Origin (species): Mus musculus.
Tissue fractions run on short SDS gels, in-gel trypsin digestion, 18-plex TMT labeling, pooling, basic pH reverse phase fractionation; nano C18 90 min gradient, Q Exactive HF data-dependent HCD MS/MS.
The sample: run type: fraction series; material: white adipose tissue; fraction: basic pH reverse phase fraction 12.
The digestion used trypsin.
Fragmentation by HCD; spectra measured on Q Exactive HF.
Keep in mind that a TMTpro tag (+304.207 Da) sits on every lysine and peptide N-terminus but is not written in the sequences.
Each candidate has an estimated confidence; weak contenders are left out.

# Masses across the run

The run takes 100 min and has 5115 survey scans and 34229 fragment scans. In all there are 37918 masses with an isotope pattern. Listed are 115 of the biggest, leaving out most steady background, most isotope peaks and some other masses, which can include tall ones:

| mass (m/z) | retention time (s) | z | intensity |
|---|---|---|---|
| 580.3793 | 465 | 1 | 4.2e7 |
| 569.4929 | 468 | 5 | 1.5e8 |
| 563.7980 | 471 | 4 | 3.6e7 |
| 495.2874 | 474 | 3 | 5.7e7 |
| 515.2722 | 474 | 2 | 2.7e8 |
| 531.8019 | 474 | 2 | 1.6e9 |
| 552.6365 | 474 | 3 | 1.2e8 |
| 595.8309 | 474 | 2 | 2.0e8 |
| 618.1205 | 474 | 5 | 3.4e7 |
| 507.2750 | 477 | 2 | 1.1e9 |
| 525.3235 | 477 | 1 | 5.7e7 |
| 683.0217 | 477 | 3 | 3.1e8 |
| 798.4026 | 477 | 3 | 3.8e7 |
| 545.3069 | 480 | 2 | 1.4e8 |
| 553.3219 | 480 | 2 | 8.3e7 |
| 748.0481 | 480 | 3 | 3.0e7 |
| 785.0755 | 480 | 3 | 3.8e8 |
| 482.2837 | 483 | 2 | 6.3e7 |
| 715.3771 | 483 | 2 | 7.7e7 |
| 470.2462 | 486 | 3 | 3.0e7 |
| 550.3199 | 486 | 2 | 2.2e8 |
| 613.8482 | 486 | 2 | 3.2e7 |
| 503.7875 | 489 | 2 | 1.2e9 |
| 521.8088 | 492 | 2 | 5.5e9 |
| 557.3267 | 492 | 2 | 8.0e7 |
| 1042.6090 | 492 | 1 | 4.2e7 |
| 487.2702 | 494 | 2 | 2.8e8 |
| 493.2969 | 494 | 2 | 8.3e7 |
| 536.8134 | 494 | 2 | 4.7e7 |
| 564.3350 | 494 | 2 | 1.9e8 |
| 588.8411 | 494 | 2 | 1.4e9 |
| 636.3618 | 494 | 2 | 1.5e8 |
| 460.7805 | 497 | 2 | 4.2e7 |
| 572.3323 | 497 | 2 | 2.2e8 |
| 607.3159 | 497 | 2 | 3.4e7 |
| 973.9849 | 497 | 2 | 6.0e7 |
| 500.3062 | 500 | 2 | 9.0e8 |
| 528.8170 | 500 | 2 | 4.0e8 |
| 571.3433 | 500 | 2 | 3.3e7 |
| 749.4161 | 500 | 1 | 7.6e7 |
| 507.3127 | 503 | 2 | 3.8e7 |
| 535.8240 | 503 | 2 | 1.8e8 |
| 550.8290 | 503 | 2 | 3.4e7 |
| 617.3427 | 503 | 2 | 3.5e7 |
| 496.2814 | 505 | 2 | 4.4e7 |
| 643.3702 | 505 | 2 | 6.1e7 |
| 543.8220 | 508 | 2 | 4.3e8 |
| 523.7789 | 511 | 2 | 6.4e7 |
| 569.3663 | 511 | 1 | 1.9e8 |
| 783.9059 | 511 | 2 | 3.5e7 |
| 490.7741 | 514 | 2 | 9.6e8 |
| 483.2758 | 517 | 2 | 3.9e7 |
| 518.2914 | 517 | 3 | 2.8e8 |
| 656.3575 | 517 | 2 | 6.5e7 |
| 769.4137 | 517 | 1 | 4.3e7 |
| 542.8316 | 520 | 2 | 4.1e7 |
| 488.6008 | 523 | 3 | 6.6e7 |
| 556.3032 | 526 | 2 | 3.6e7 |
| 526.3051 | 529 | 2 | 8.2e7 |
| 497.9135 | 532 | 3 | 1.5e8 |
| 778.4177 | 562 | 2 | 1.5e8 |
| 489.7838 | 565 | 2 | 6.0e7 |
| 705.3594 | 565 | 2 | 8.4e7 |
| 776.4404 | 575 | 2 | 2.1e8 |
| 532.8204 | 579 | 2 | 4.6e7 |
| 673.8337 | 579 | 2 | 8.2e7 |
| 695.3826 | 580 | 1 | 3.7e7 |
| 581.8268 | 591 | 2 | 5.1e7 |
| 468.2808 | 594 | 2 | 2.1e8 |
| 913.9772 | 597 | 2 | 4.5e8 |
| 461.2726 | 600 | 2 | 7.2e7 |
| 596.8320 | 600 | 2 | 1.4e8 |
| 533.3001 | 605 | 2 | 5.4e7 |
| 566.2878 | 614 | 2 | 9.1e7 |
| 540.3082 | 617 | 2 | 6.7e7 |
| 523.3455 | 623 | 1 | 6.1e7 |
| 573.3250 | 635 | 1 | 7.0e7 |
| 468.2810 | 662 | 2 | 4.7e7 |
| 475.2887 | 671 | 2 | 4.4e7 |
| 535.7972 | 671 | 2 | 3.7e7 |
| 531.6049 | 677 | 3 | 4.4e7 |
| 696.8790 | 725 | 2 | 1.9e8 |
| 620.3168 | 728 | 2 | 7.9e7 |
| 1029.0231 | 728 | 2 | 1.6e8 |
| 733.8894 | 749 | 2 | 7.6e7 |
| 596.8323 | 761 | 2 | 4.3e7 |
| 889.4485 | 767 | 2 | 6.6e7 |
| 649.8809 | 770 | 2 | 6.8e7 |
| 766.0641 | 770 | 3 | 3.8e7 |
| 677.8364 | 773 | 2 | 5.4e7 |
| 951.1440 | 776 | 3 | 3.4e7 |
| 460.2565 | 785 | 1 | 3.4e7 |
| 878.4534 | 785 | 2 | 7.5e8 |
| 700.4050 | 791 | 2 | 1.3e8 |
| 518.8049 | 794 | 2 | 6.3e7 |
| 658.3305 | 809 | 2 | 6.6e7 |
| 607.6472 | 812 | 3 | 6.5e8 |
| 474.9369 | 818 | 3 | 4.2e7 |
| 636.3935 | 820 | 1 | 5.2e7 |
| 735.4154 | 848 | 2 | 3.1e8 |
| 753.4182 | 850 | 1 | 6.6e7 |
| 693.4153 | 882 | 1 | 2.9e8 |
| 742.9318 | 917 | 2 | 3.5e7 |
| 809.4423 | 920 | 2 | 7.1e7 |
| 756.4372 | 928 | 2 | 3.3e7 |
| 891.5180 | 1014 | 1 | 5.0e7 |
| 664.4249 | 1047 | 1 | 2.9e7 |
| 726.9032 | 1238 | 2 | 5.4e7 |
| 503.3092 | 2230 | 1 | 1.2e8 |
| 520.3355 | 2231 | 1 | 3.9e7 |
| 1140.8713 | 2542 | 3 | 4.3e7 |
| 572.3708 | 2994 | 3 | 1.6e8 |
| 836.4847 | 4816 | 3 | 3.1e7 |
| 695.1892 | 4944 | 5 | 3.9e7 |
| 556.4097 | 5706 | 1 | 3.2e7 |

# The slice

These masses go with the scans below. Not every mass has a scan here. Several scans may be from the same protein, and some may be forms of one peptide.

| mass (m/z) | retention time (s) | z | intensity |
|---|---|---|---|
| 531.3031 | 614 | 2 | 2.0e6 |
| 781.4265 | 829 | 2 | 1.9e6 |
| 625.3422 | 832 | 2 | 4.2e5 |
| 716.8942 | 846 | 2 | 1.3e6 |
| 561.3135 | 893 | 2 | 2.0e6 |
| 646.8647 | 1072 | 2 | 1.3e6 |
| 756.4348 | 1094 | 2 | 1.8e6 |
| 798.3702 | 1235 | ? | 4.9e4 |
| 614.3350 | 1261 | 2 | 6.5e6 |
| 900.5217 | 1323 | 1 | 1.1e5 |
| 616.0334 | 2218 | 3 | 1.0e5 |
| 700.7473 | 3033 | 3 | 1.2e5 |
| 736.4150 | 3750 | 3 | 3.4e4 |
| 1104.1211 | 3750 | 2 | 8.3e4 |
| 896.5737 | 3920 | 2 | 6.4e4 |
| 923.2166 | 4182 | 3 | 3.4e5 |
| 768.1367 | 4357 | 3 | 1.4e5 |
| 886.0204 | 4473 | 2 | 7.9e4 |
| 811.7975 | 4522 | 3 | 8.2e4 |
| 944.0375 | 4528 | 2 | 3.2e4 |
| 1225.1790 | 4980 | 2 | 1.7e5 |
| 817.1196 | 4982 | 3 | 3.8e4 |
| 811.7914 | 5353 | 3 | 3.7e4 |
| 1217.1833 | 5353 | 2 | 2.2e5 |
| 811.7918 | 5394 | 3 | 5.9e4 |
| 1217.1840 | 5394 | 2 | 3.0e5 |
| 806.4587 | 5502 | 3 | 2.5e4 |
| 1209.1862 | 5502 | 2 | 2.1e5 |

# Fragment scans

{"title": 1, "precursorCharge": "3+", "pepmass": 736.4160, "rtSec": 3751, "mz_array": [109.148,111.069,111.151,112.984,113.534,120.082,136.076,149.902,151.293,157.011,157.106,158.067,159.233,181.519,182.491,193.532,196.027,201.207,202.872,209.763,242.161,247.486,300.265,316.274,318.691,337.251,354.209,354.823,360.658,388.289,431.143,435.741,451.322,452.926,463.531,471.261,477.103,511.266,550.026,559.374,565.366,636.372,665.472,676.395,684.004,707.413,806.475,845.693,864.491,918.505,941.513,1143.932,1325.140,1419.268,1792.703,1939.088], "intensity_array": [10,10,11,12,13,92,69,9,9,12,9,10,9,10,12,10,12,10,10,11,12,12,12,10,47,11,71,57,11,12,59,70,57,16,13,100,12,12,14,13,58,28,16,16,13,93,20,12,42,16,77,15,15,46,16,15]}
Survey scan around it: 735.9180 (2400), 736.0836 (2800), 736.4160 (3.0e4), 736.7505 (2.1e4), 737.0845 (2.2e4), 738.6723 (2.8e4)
Peptide call: ALM(+15.99)AYAFALAGNQNK
Certainty: 0.90
Source protein: Murinoglobulin-1 (Mug1, P28665)
Assignments:
m/z 707.413: b4
m/z 120.082: imm F
m/z 941.513: b6
m/z 136.076: imm Y
m/z 565.366: y2
m/z 451.322: y1
m/z 864.491: y5
m/z 636.372: b3
m/z 806.475: b5-CH4SO
m/z 918.505: y6-NH3
m/z 676.395: y3-NH3

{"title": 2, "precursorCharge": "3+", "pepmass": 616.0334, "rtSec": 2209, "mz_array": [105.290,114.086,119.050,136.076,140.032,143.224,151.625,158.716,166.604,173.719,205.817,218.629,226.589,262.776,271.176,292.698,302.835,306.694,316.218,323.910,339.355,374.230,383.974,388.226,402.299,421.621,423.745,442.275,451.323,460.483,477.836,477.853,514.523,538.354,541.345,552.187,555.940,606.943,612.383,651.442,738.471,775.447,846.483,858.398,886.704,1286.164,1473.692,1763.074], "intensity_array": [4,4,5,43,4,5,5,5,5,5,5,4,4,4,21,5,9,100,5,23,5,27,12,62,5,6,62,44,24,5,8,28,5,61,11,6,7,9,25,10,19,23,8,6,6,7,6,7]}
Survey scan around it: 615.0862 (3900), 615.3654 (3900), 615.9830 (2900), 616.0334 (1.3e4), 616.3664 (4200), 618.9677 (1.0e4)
Peptide call: HVAYAVYSLSK
Certainty: 0.99
Source protein: Murinoglobulin-1 (Mug1, P28665) (or a close relative)
Assignments:
m/z 306.694: b3^2
m/z 388.226: b4^2
m/z 423.745: b5^2
m/z 538.354: y2
m/z 442.275: b1
m/z 136.076: imm Y
m/z 612.383: b3
m/z 451.323: y1
m/z 775.447: b4
m/z 271.176: b2^2
m/z 738.471: y4
m/z 541.345: b2
m/z 651.442: y3
m/z 846.483: b5

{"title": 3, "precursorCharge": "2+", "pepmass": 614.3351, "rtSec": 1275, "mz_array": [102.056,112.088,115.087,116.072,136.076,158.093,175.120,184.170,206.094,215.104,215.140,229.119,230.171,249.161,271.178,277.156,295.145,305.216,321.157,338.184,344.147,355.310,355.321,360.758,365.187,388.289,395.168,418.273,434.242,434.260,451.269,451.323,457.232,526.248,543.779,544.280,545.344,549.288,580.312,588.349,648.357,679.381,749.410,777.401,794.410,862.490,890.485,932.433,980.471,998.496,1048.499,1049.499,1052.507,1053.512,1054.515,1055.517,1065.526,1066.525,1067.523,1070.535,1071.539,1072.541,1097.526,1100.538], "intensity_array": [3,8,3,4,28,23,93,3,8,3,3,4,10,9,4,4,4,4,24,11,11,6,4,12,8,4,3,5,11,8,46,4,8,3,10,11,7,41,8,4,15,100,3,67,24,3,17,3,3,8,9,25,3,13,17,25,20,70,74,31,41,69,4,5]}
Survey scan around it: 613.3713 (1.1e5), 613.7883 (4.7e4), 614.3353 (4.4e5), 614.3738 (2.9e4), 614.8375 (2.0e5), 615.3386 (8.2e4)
Peptide call: EDVELYR
Certainty: 0.99
Source protein: Apolipoprotein A-I (Apoa1, Q00623)
Assignments:
m/z 679.381: y5
m/z 175.120: y1
m/z 777.401: b4
m/z 451.269: y3
m/z 549.288: b2
m/z 136.076: imm Y
m/z 321.157: y2-NH3
m/z 794.410: y6
m/z 158.093: y1-NH3
m/z 890.485: b5
m/z 648.357: b3
m/z 338.184: y2
m/z 434.242: y3-NH3
m/z 344.147: DVE internal
m/z 249.161: LY-CO internal
m/z 580.312: y4
m/z 112.088: imm R-NH3
m/z 434.260: b1
m/z 457.232: DVEL internal
m/z 229.119: VE internal
m/z 305.216: cleaved tag
m/z 277.156: LY internal
m/z 215.104: DV internal
m/z 862.490: a5
m/z 749.410: a4
m/z 102.056: imm E

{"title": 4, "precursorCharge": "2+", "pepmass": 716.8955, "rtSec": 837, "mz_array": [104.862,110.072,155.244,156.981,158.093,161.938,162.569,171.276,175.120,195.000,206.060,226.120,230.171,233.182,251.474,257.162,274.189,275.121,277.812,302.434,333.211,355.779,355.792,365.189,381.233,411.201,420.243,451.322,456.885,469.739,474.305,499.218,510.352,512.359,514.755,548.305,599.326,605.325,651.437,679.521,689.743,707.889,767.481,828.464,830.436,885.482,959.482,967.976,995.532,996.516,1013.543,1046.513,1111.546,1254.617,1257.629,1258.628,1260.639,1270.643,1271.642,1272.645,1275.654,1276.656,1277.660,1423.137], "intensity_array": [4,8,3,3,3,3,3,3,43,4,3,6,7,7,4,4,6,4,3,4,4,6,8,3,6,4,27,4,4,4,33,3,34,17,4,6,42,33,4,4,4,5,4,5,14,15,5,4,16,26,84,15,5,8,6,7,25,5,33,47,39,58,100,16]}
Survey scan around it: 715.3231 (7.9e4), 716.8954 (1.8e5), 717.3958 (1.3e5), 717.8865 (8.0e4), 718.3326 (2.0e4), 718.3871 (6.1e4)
Peptide call: DQGPQESLVR
Certainty: 0.99
Source protein: Periplakin (Ppl, Q9R269)
Assignments:
m/z 1013.543: y9
m/z 175.120: y1
m/z 605.325: b3
m/z 474.305: y4
m/z 420.243: b1
m/z 996.516: y9-NH3
m/z 995.532: y9-H2O
m/z 1046.513: b7
m/z 885.482: y8
m/z 830.436: b5
m/z 548.305: b2
m/z 274.189: y2
m/z 828.464: y7
m/z 707.889: p-H2O^2
m/z 959.482: b6
m/z 411.201: QGPQ internal
m/z 257.162: y2-NH3
m/z 158.093: y1-NH3

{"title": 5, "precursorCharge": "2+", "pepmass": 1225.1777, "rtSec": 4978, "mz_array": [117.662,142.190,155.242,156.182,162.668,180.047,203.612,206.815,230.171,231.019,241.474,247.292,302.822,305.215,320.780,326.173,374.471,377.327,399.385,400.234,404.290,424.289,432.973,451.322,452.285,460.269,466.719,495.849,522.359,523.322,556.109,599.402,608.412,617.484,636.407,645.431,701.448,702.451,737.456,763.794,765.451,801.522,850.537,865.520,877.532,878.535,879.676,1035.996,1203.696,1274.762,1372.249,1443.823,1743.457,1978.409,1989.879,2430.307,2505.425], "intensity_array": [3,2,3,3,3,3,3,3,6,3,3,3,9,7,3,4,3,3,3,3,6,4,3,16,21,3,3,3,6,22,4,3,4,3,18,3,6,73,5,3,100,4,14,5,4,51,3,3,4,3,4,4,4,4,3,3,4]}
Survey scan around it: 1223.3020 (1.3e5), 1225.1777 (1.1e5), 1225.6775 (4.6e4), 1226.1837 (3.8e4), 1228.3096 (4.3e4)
Peptide call: FALEIPVEFSM(+15.99)VPM(+15.99)AK
Certainty: 0.99
Source protein: Murinoglobulin-1 (Mug1, P28665)
Assignments:
m/z 765.451: b4
m/z 702.451: y4-CH4SO
m/z 878.535: b5
m/z 523.322: b2
m/z 452.285: b1
m/z 636.407: b3
m/z 451.322: y1
m/z 850.537: a5
m/z 305.215: cleaved tag
m/z 522.359: y2
m/z 737.456: a4
m/z 865.520: y5
m/z 801.522: y5-CH4SO
m/z 1203.696: b8
m/z 608.412: a3
m/z 326.173: PVE internal
m/z 424.289: a1

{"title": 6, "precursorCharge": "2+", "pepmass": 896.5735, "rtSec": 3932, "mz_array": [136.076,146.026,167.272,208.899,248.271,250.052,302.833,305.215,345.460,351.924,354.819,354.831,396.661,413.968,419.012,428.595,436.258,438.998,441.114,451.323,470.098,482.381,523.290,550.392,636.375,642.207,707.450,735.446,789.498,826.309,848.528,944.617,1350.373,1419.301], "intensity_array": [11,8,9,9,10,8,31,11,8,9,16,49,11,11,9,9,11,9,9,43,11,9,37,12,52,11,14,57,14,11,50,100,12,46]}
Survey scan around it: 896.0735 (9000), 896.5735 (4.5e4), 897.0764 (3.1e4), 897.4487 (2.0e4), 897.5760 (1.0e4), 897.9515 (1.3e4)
Peptide call: MSLVLPPTVVK
Certainty: 0.99
Source protein: Murinoglobulin-1 (Mug1, P28665) (or a close relative)
Assignments:
m/z 944.617: y6
m/z 735.446: b4
m/z 636.375: b3
m/z 848.528: b5
m/z 451.323: y1
m/z 523.290: b2
m/z 707.450: a4
m/z 550.392: y2
m/z 436.258: b1
m/z 305.215: cleaved tag

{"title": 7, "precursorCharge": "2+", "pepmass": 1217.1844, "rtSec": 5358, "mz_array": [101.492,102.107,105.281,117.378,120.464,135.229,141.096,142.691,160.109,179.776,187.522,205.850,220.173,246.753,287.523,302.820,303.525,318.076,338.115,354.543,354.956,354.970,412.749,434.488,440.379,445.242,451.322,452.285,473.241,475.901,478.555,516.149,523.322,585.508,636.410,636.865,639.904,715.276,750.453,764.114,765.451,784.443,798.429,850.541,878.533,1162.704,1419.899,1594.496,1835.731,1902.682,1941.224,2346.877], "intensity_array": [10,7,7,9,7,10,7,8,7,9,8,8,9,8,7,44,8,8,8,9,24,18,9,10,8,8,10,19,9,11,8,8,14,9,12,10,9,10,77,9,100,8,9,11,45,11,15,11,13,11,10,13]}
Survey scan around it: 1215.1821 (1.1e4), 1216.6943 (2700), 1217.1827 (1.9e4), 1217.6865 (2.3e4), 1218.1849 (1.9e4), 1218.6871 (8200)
Compared with scan 5, this peptide measures about 15.99 Da lighter. Recurring here: that scan's b1, b2, b3, b4, b5 and y1.
Peptide call: FALEIPVEFSM(+15.99)VPMAK
Certainty: 0.90
Source protein: Murinoglobulin-1 (Mug1, P28665)
Assignments:
m/z 765.451: b4
m/z 750.453: y4
m/z 878.533: b5
m/z 452.285: b1
m/z 523.322: b2
m/z 636.410: b3
m/z 850.541: a5
m/z 451.322: y1
m/z 473.241: PVEF internal

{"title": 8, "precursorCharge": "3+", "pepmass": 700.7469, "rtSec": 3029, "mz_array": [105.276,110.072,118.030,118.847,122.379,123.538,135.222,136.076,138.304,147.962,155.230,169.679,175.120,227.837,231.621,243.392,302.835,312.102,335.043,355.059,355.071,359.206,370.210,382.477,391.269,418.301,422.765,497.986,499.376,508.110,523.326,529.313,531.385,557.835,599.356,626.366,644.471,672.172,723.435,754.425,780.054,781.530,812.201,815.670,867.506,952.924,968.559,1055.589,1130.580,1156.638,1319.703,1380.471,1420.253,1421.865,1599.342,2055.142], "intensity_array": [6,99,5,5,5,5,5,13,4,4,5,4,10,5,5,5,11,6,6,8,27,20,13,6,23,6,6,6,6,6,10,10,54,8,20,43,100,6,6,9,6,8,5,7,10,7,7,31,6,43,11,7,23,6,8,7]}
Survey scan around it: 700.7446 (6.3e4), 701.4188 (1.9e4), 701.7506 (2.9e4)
Peptide call: LLIHYTSTLQPGIPSR
Certainty: 0.99
Source protein: Immunoglobulin kappa chain variable 19-93 (Igkv19-93, A0A0G2JFZ3)
Assignments:
m/z 644.471: b3
m/z 110.072: imm H
m/z 531.385: b2
m/z 1156.638: y11
m/z 626.366: y6
m/z 1055.589: y10
m/z 391.269: b4^2
m/z 359.206: y3
m/z 136.076: imm Y
m/z 1319.703: y12
m/z 867.506: y8
m/z 523.326: b6^2
m/z 529.313: y5
m/z 175.120: y1
m/z 754.425: y7
m/z 781.530: b4
m/z 557.835: b7-H2O^2
m/z 968.559: y9
m/z 418.301: b1

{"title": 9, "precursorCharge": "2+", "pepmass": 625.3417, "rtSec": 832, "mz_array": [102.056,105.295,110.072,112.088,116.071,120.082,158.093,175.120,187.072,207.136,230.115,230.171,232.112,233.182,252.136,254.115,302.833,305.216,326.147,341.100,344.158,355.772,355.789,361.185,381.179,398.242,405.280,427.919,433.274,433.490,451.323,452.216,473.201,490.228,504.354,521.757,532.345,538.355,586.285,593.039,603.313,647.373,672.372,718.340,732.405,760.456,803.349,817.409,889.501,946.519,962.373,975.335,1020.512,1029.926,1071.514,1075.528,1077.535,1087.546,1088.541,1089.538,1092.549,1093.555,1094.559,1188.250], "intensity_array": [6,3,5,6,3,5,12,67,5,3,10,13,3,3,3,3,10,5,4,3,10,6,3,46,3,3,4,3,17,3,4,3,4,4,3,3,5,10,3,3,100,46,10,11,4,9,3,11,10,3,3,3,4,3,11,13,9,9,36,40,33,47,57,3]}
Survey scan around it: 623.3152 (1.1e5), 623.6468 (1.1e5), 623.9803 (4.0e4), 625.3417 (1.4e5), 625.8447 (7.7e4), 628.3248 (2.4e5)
Peptide call: QVDLEGER
Certainty: 0.99
Source protein: Periplakin (Ppl, Q9R269)
Assignments:
m/z 603.313: y5
m/z 175.120: y1
m/z 361.185: y3
m/z 647.373: b3
m/z 433.274: b1
m/z 158.093: y1-NH3
m/z 718.340: y6
m/z 817.409: y7
m/z 344.158: y3-NH3
m/z 889.501: b5
m/z 760.456: b4
m/z 112.088: imm R-NH3
m/z 102.056: imm E
m/z 532.345: b2
m/z 305.216: cleaved tag
m/z 187.072: EG internal
m/z 405.280: a1
m/z 490.228: y4
m/z 473.201: y4-NH3
m/z 946.519: b6
m/z 586.285: y5-NH3
m/z 504.354: a2

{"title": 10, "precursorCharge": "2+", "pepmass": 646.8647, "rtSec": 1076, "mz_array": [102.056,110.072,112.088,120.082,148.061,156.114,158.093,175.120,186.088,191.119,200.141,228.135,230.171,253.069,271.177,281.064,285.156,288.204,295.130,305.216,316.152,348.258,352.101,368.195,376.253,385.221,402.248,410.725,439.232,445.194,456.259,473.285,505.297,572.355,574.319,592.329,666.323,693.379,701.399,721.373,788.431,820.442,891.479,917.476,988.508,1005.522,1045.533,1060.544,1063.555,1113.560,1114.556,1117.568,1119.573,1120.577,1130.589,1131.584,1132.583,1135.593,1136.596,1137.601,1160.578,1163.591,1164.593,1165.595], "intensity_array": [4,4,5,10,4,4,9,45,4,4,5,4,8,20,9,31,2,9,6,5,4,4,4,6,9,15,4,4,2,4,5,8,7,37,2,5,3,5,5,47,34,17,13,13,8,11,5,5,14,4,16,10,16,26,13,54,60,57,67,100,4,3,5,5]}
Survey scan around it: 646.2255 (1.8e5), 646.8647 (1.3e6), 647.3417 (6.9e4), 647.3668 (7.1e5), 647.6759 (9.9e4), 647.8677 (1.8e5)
Peptide call: AESEVANLR
Certainty: 0.99
Source protein: Periplakin (Ppl, Q9R269)
Assignments:
m/z 721.373: b4
m/z 175.120: y1
m/z 572.355: y5
m/z 788.431: y7
m/z 820.442: b5
m/z 385.221: y3-NH3
m/z 917.476: y8
m/z 891.479: b6
m/z 1005.522: b7
m/z 158.093: y1-NH3
m/z 376.253: b1
m/z 271.177: y2-NH3
m/z 288.204: y2
m/z 473.285: y4
m/z 505.297: b2
m/z 112.088: imm R-NH3
m/z 693.379: a4
m/z 305.216: cleaved tag
m/z 701.399: y6
m/z 592.329: b3
m/z 456.259: y4-NH3
m/z 348.258: a1
m/z 445.194: ESEV internal
m/z 402.248: y3
m/z 316.152: SEV internal
m/z 102.056: imm E
m/z 574.319: b3-H2O
m/z 285.156: VAN internal

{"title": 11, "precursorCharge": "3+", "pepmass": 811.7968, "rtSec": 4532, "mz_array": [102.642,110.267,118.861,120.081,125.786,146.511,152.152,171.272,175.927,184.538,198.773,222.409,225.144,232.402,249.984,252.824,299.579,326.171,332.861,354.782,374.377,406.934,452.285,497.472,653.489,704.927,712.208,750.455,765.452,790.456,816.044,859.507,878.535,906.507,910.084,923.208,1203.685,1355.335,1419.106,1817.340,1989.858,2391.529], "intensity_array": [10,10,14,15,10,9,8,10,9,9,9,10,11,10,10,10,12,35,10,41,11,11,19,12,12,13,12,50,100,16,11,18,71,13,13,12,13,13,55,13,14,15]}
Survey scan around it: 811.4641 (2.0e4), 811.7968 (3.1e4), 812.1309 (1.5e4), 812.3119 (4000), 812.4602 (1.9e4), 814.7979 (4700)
Same neutral mass as scan 7, in a different charge state, but 14 min earlier. The peaks in common include that scan's b1, b4, b5 and y4.
Peptide call: FALEIPVEFSM(+15.99)VPMAK
Certainty: 0.90
Source protein: Murinoglobulin-1 (Mug1, P28665)
Assignments:
m/z 765.452: b4
m/z 878.535: b5
m/z 750.455: y4
m/z 326.171: PVE internal
m/z 452.285: b1
m/z 790.456: p-CH4SO^3
m/z 120.081: imm F

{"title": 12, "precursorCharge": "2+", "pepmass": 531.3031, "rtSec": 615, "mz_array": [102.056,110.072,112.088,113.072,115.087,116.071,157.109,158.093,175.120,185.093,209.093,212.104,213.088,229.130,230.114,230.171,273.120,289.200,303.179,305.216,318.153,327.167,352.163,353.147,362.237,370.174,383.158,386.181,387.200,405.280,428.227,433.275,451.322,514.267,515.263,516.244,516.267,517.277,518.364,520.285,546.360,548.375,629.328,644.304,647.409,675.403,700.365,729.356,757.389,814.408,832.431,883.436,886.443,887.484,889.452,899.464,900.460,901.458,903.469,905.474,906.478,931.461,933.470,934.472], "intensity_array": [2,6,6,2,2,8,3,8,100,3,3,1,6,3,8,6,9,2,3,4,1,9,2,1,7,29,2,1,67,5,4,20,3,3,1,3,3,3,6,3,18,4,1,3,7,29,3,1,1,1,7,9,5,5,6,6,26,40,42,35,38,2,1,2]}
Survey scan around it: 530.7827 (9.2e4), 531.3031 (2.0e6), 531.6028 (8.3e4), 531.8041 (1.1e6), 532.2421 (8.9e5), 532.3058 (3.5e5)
Peptide call: GALEPDR
Certainty: 0.95
Source protein: Glutamate carboxypeptidase 2 (Folh1, O35409)
Assignments:
m/z 175.120: y1
m/z 387.200: y3
m/z 675.403: b4
m/z 370.174: y3-NH3
m/z 433.275: b2
m/z 546.360: b3
m/z 273.120: y2-NH3
m/z 158.093: y1-NH3
m/z 647.409: a4
m/z 362.237: b1
m/z 213.088: PD internal
m/z 518.364: a3
m/z 112.088: imm R-NH3
m/z 405.280: a2
m/z 887.484: b6
m/z 305.216: cleaved tag
m/z 516.244: y4
m/z 157.109: y1-H2O
m/z 700.365: y6
m/z 185.093: PD-CO internal
m/z 102.056: imm E
m/z 629.328: y5

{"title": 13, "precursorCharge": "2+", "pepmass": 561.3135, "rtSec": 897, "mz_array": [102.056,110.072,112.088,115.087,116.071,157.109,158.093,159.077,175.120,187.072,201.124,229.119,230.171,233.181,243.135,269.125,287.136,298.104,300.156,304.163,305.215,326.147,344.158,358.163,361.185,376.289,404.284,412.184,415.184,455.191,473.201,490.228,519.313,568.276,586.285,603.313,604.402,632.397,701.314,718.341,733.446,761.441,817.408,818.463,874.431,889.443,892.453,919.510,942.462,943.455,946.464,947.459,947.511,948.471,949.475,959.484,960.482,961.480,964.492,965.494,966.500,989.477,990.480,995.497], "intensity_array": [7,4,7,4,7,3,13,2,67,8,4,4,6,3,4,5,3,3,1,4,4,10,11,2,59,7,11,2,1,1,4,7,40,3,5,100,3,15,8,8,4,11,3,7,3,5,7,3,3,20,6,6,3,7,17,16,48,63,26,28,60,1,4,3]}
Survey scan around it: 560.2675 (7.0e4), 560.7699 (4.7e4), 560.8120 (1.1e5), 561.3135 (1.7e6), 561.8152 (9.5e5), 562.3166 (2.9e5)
Relative to scan 9, this peptide measures about 128.06 Da lighter. Shared peaks include that scan's y1, y3, y4, y5 and y6. Moved by the same mass: scan 9's b2 to 404.284 (b1 here), b3 to 519.313 (b2 here), b4 to 632.397 (b3 here), b5 to 761.441 (b4 here), b6 to 818.463 (b5 here).
Peptide call: VDLEGER
Certainty: 0.99
Source protein: Periplakin (Ppl, Q9R269) (or a close relative)
Assignments:
m/z 603.313: y5
m/z 175.120: y1
m/z 361.185: y3
m/z 519.313: b2
m/z 632.397: b3
m/z 158.093: y1-NH3
m/z 344.158: y3-NH3
m/z 761.441: b4
m/z 404.284: b1
m/z 701.314: y6-NH3
m/z 718.341: y6
m/z 187.072: EG internal
m/z 102.056: imm E
m/z 490.228: y4
m/z 112.088: imm R-NH3
m/z 818.463: b5
m/z 376.289: a1
m/z 586.285: y5-NH3
m/z 305.215: cleaved tag
m/z 473.201: y4-NH3
m/z 201.124: DL-CO internal
m/z 304.163: y2
m/z 733.446: a4
m/z 229.119: DL internal
m/z 243.135: LE internal
m/z 604.402: a3
m/z 947.511: b6
m/z 919.510: a6
m/z 157.109: y1-H2O
m/z 287.136: y2-NH3
m/z 159.077: EG-CO internal
m/z 358.163: DLE internal
m/z 415.184: DLEG internal
m/z 300.156: LEG internal

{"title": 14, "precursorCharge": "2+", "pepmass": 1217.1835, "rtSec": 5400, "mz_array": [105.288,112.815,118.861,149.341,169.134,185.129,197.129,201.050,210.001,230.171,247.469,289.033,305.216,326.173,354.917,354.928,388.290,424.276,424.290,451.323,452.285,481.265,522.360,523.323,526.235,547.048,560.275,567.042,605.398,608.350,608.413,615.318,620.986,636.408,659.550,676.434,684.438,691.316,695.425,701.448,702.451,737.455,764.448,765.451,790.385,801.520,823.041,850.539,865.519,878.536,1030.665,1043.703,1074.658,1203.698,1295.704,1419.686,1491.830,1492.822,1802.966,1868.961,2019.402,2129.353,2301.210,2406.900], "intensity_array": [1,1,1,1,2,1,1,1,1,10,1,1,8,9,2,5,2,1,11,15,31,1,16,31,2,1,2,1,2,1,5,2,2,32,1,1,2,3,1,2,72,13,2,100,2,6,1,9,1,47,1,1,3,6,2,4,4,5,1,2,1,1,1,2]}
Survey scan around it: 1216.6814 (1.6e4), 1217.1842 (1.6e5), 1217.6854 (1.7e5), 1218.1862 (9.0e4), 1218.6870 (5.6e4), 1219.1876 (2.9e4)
The same precursor as scan 7. A modification may sit on another residue here, which would move the fragments between the two sites. Shared peaks include that scan's b1, b2, b3, b4, b5 and y1.
Peptide call: FALEIPVEFSMVPM(+15.99)AK
Certainty: 0.95
Source protein: Murinoglobulin-1 (Mug1, P28665)
Assignments:
m/z 765.451: b4
m/z 702.451: y4-CH4SO
m/z 878.536: b5
m/z 636.408: b3
m/z 523.323: b2
m/z 452.285: b1
m/z 522.360: y2
m/z 451.323: y1
m/z 737.455: a4
m/z 424.290: a1
m/z 326.173: PVE internal
m/z 850.539: a5
m/z 305.216: cleaved tag
m/z 801.520: y5-CH4SO
m/z 1203.698: b8
m/z 1492.822: y11-CH4SO isotope
m/z 608.413: a3
m/z 1491.830: y11-CH4SO
m/z 1074.658: b7
m/z 691.316: PVEFSM internal
m/z 605.398: y3-CH4SO
m/z 560.275: PVEFS internal
m/z 1295.704: y9-CH4SO
m/z 169.134: PV-CO internal
m/z 865.519: y5
m/z 197.129: PV internal
m/z 185.129: AL internal

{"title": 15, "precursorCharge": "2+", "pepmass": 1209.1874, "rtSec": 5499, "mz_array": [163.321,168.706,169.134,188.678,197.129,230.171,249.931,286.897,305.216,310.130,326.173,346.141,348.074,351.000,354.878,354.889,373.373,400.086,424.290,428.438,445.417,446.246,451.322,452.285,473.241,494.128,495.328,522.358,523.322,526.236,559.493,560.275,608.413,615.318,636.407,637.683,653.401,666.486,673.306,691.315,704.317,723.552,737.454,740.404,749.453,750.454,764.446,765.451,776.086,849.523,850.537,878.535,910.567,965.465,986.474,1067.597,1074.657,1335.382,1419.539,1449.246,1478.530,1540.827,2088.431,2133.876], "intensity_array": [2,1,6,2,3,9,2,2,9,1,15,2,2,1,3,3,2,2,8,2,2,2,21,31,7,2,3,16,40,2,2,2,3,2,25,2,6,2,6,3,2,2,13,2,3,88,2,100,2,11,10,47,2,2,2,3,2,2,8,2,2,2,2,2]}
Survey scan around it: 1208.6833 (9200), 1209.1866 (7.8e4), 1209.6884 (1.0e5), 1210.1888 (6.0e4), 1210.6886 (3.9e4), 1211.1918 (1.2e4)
Compared with scan 14, this peptide measures about 15.99 Da lighter. Shared peaks include scan 14's b1, b2, b3, b4, b5, b7, y1 and y2. Shifted by that mass: scan 14's y5 to 849.523.
Peptide call: FALEIPVEFSMVPMAK
Certainty: 0.99
Source protein: Murinoglobulin-1 (Mug1, P28665)
Assignments:
m/z 765.451: b4
m/z 750.454: y4
m/z 878.535: b5
m/z 523.322: b2
m/z 452.285: b1
m/z 636.407: b3
m/z 451.322: y1
m/z 522.358: y2
m/z 326.173: PVE internal
m/z 737.454: a4
m/z 849.523: y5
m/z 850.537: a5
m/z 305.216: cleaved tag
m/z 424.290: a1
m/z 473.241: PVEF internal
m/z 169.134: PV-CO internal
m/z 653.401: y3
m/z 197.129: PV internal
m/z 1067.597: y7
m/z 608.413: a3
m/z 495.328: a2
m/z 691.315: PVEFSM internal
m/z 1074.657: b7
m/z 560.275: PVEFS internal

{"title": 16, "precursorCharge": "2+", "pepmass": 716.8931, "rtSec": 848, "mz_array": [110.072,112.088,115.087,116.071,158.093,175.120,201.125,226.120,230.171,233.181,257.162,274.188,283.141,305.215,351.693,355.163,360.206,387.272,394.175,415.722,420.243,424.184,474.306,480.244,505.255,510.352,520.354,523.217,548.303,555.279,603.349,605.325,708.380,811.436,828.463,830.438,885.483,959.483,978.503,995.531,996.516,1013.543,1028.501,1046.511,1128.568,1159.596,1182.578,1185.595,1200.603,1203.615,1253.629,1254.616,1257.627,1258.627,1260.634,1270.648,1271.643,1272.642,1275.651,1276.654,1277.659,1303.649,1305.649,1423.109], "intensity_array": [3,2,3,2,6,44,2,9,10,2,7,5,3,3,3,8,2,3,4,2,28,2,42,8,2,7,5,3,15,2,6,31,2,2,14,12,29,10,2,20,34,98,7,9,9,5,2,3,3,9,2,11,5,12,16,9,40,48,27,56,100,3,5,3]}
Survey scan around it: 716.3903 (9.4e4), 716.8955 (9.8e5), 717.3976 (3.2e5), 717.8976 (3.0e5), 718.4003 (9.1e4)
Same precursor as scan 4 and at about the same time. The peaks in common include that scan's b6, b7, y1, y2, y4, y7, y8 and y9.
Peptide call: DQGPQESLVR
Certainty: 0.99
Source protein: Periplakin (Ppl, Q9R269)
Assignments:
m/z 1013.543: y9
m/z 175.120: y1
m/z 474.306: y4
m/z 996.516: y9-NH3
m/z 605.325: b3
m/z 885.483: y8
m/z 420.243: b1
m/z 995.531: y9-H2O
m/z 548.303: b2
m/z 828.463: y7
m/z 830.438: b5
m/z 959.483: b6
m/z 1046.511: b7
m/z 226.120: PQ internal
m/z 355.163: PQE internal
m/z 257.162: y2-NH3
m/z 1028.501: b7-H2O
m/z 158.093: y1-NH3
m/z 603.349: y5
m/z 274.188: y2
m/z 1159.596: b8
m/z 387.272: y3
m/z 305.215: cleaved tag
m/z 283.141: QGP internal
m/z 708.380: p-NH3^2
m/z 201.125: SL internal
m/z 811.436: y7-NH3
m/z 112.088: imm R-NH3
m/z 555.279: PQESL internal

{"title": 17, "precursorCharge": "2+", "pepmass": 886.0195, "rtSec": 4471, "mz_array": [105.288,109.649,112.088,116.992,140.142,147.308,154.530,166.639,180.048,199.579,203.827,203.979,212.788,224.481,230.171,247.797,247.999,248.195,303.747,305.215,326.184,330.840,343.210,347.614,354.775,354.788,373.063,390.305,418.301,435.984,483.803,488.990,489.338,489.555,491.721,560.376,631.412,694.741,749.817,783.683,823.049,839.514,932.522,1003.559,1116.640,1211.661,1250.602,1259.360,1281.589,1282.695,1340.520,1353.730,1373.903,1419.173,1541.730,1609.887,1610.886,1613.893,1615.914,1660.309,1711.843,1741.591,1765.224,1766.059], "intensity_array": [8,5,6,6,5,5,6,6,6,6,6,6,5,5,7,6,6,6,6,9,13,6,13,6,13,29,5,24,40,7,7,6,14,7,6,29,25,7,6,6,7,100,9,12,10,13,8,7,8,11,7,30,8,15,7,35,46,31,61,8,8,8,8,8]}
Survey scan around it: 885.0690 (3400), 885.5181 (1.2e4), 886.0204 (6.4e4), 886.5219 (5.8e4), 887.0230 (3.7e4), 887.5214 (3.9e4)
Peptide call: LAAAWDALIAQPAR
Certainty: 0.99
Source protein: ADP-dependent glucokinase (Adpgk, Q8VDL4)
Assignments:
m/z 839.514: y8
m/z 418.301: b1
m/z 1353.730: y13
m/z 560.376: b3
m/z 631.412: b4
m/z 390.305: a1
m/z 489.338: b2
m/z 326.184: y3-NH3
m/z 343.210: y3
m/z 1211.661: y11
m/z 1003.559: b7
m/z 1282.695: y12
m/z 1116.640: b8
m/z 305.215: cleaved tag
m/z 932.522: b6
m/z 112.088: imm R-NH3

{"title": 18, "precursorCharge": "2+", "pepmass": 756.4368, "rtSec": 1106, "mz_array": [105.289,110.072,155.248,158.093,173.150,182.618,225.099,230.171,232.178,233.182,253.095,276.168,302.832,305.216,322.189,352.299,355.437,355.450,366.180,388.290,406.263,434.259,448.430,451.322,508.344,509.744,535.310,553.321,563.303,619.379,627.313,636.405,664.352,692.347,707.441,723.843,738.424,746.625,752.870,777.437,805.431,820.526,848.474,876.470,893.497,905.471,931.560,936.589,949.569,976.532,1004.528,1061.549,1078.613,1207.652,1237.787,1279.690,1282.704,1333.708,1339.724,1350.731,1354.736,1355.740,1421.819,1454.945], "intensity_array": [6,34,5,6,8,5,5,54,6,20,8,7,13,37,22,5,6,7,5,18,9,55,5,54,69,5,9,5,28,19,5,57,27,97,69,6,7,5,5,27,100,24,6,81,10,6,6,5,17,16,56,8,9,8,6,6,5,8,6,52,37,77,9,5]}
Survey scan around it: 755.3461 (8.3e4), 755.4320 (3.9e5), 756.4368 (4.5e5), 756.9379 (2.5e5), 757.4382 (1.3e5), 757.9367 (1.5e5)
Peptide call: EEELAQGK
Certainty: 0.99
Source protein: a variant or close relative of Periplakin (Ppl, Q9R269)
Assignments:
m/z 805.431: b4
m/z 692.347: b3
m/z 876.470: b5
m/z 508.344: y2
m/z 707.441: y4
m/z 636.405: y3
m/z 1004.528: b6
m/z 434.259: b1
m/z 451.322: y1
m/z 305.216: cleaved tag
m/z 563.303: b2
m/z 664.352: a3
m/z 777.437: a4
m/z 820.526: y5
m/z 619.379: y3-NH3
m/z 949.569: y6
m/z 976.532: a6
m/z 1078.613: y7
m/z 535.310: a2
m/z 406.263: a1
m/z 1061.549: b7
m/z 931.560: y6-H2O
m/z 848.474: a5

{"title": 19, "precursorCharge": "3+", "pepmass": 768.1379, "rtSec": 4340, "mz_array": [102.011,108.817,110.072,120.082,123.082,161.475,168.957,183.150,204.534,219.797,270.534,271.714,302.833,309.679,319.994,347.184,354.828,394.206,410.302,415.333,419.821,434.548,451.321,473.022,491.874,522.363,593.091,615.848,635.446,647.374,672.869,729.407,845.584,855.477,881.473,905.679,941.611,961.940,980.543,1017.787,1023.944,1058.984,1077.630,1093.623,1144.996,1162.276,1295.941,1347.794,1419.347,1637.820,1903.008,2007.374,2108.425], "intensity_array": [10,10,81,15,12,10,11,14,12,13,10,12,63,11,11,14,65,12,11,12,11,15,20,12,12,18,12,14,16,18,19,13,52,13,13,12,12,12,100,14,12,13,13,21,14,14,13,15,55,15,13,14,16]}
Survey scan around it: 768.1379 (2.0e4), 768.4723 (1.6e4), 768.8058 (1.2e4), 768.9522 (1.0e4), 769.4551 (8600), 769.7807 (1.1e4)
Peptide call: NEVSFVIHNLPIIAK
Certainty: 0.99
Source protein: Selenide, water dikinase 2 (Sephs2, P97364)
Assignments:
m/z 980.543: b6
m/z 110.072: imm H
m/z 845.584: y5
m/z 1093.623: b7
m/z 451.321: y1
m/z 672.869: b9^2
m/z 647.374: b3
m/z 522.363: y2
m/z 635.446: y3
m/z 120.082: imm F
m/z 615.848: b8^2
m/z 729.407: b10^2
m/z 881.473: b5

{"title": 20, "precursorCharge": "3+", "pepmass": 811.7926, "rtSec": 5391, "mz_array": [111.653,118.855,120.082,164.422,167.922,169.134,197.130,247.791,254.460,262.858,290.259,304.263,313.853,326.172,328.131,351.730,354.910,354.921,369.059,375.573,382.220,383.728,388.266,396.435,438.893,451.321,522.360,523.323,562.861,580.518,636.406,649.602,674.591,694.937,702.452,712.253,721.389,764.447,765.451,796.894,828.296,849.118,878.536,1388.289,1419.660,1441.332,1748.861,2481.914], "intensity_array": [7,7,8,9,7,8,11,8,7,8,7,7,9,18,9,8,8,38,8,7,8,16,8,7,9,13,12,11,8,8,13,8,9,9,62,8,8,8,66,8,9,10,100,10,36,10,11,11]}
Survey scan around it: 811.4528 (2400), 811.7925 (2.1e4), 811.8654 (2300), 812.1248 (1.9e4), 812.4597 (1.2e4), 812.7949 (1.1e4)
The same neutral mass as scan 7, at another charge. A modification may sit on another residue here, which would move the fragments between the two sites. Shared peaks include scan 7's b2, b3, b4, b5 and y1.
Peptide call: FALEIPVEFSMVPM(+15.99)AK
Certainty: 0.90
Source protein: Murinoglobulin-1 (Mug1, P28665)
Assignments:
m/z 878.536: b5
m/z 765.451: b4
m/z 702.452: y4-CH4SO
m/z 326.172: PVE internal
m/z 383.728: y4^2
m/z 451.321: y1
m/z 636.406: b3
m/z 522.360: y2
m/z 523.323: b2
m/z 351.730: y4-CH4SO^2
m/z 120.082: imm F

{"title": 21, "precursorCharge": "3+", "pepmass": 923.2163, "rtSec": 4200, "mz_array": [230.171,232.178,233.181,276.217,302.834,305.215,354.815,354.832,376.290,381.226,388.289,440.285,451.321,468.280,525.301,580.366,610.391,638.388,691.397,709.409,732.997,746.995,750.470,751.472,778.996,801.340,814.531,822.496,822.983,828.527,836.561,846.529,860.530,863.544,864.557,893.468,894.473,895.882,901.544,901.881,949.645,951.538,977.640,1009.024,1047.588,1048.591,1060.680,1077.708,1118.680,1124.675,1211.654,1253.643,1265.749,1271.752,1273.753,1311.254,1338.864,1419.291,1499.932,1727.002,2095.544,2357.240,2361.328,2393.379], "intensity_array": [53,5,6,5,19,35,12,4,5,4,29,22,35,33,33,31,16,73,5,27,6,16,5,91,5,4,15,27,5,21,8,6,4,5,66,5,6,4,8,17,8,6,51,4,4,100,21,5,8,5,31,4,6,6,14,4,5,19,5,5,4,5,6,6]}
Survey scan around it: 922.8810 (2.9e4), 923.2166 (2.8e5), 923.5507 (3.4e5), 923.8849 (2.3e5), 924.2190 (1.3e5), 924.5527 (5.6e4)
Peptide call: YGLLILM(+15.99)KYPEIEEK
Certainty: 0.99
Source protein: Cytochrome P450 2E1 (Cyp2e1, Q05421)
Assignments:
m/z 1048.591: y6
m/z 751.472: b4
m/z 638.388: b3
m/z 864.557: b5
m/z 977.640: b6
m/z 305.215: cleaved tag
m/z 451.321: y1
m/z 468.280: b1
m/z 525.301: b2
m/z 1211.654: y7
m/z 580.366: y2
m/z 822.496: y4
m/z 709.409: y3
m/z 440.285: a1
m/z 1060.680: b7-CH4SO
m/z 901.881: p-CH4SO^3
m/z 610.391: a3
m/z 836.561: a5
m/z 949.645: a6
m/z 951.538: y5
m/z 691.397: y3-H2O
m/z 778.996: b8^2
m/z 1124.675: b7
m/z 1727.002: y9-CH4SO
m/z 860.530: b9^2

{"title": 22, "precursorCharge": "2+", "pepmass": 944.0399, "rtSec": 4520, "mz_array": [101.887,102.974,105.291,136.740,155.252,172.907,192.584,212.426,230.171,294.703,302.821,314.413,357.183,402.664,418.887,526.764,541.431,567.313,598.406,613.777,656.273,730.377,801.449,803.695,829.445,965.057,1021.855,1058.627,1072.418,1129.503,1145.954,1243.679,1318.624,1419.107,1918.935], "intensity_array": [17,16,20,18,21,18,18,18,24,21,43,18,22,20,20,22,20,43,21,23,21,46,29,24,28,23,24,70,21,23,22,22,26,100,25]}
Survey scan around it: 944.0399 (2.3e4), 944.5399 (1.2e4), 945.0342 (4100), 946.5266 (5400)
Peptide call: FDYVPSFLYK
Certainty: 0.90
Source protein: Guanine nucleotide exchange protein SMCR8 (Smcr8, Q3UMB5)
Assignments:
m/z 1058.627: y6
m/z 730.377: b3
m/z 567.313: b2
m/z 801.449: a4
m/z 829.445: b4

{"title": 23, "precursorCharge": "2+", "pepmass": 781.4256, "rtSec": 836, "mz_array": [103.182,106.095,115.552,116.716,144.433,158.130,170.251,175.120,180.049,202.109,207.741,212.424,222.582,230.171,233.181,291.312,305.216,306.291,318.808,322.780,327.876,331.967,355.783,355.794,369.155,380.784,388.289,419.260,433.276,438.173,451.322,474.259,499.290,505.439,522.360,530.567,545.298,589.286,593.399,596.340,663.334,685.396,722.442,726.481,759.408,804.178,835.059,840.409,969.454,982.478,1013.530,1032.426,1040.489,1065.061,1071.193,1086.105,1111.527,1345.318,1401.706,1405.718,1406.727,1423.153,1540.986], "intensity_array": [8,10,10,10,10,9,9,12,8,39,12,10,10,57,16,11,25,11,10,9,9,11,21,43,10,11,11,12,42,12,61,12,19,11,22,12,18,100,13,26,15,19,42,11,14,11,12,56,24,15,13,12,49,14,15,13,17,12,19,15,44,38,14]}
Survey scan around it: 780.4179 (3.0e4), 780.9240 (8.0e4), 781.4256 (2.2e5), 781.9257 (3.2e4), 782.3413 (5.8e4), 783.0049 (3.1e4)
Peptide call: QYEDEAAK
Certainty: 0.99
Source protein: Periplakin (Ppl, Q9R269)
Assignments:
m/z 451.322: y1
m/z 840.409: b4
m/z 1040.489: b6
m/z 433.276: b1
m/z 722.442: y4
m/z 596.340: b2
m/z 305.216: cleaved tag
m/z 969.454: b5
m/z 522.360: y2
m/z 1111.527: b7
m/z 593.399: y3

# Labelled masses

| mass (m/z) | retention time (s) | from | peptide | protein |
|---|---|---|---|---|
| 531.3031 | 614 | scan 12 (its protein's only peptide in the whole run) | GALEPDR | Folh1 (rests on one peptide) |
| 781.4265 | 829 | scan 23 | QYEDEAAK | Ppl |
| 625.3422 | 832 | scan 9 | QVDLEGER | Ppl |
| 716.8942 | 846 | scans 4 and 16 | DQGPQESLVR | Ppl |
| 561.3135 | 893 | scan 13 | VDLEGER | Ppl (or a close relative) |
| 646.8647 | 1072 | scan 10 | AESEVANLR | Ppl |
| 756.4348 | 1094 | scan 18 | EEELAQGK | a variant or close relative of Ppl |
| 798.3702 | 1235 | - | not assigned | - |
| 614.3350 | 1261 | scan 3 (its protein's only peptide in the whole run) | EDVELYR | Apoa1 (rests on one peptide) |
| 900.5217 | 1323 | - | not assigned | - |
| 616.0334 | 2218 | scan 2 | HVAYAVYSLSK | Mug1 (or a close relative) |
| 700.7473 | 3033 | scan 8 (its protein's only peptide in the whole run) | LLIHYTSTLQPGIPSR | Igkv19-93 (rests on one peptide) |
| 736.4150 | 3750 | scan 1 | ALM(+15.99)AYAFALAGNQNK | Mug1 |
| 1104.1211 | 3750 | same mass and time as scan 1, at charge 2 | ALM(+15.99)AYAFALAGNQNK | Mug1 |
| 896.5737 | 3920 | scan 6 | MSLVLPPTVVK | Mug1 (or a close relative) |
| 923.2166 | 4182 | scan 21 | YGLLILM(+15.99)KYPEIEEK | Cyp2e1 |
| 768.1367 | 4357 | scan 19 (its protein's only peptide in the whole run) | NEVSFVIHNLPIIAK | Sephs2 (rests on one peptide) |
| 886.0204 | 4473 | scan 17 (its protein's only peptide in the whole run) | LAAAWDALIAQPAR | Adpgk (rests on one peptide) |
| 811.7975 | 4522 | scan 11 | FALEIPVEFSM(+15.99)VPMAK | Mug1 |
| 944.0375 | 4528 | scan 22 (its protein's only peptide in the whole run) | FDYVPSFLYK | Smcr8 (rests on one peptide) |
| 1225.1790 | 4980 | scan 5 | FALEIPVEFSM(+15.99)VPM(+15.99)AK | Mug1 |
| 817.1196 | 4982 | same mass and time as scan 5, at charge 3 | FALEIPVEFSM(+15.99)VPM(+15.99)AK | Mug1 |
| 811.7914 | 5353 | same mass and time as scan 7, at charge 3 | FALEIPVEFSM(+15.99)VPMAK | Mug1 |
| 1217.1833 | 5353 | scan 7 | FALEIPVEFSM(+15.99)VPMAK | Mug1 |
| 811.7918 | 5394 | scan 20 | FALEIPVEFSMVPM(+15.99)AK | Mug1 |
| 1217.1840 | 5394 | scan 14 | FALEIPVEFSMVPM(+15.99)AK | Mug1 |
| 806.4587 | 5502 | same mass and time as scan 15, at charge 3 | FALEIPVEFSMVPMAK | Mug1 |
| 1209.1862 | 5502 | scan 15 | FALEIPVEFSMVPMAK | Mug1 |

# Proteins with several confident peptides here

- Scans 1, 2, 5, 6, 7, 11, 14, 15 and 20: 4 peptides of Murinoglobulin-1 (Mug1, P28665). These scans cover residues 436-446, 516-531, 933-943 and 1150-1164 of its 1476 residues. 2 of the peptides could also come from a close relative.
- Scans 4, 9, 10, 13, 16, 18 and 23: 6 peptides of Periplakin (Ppl, Q9R269) or of its close relatives.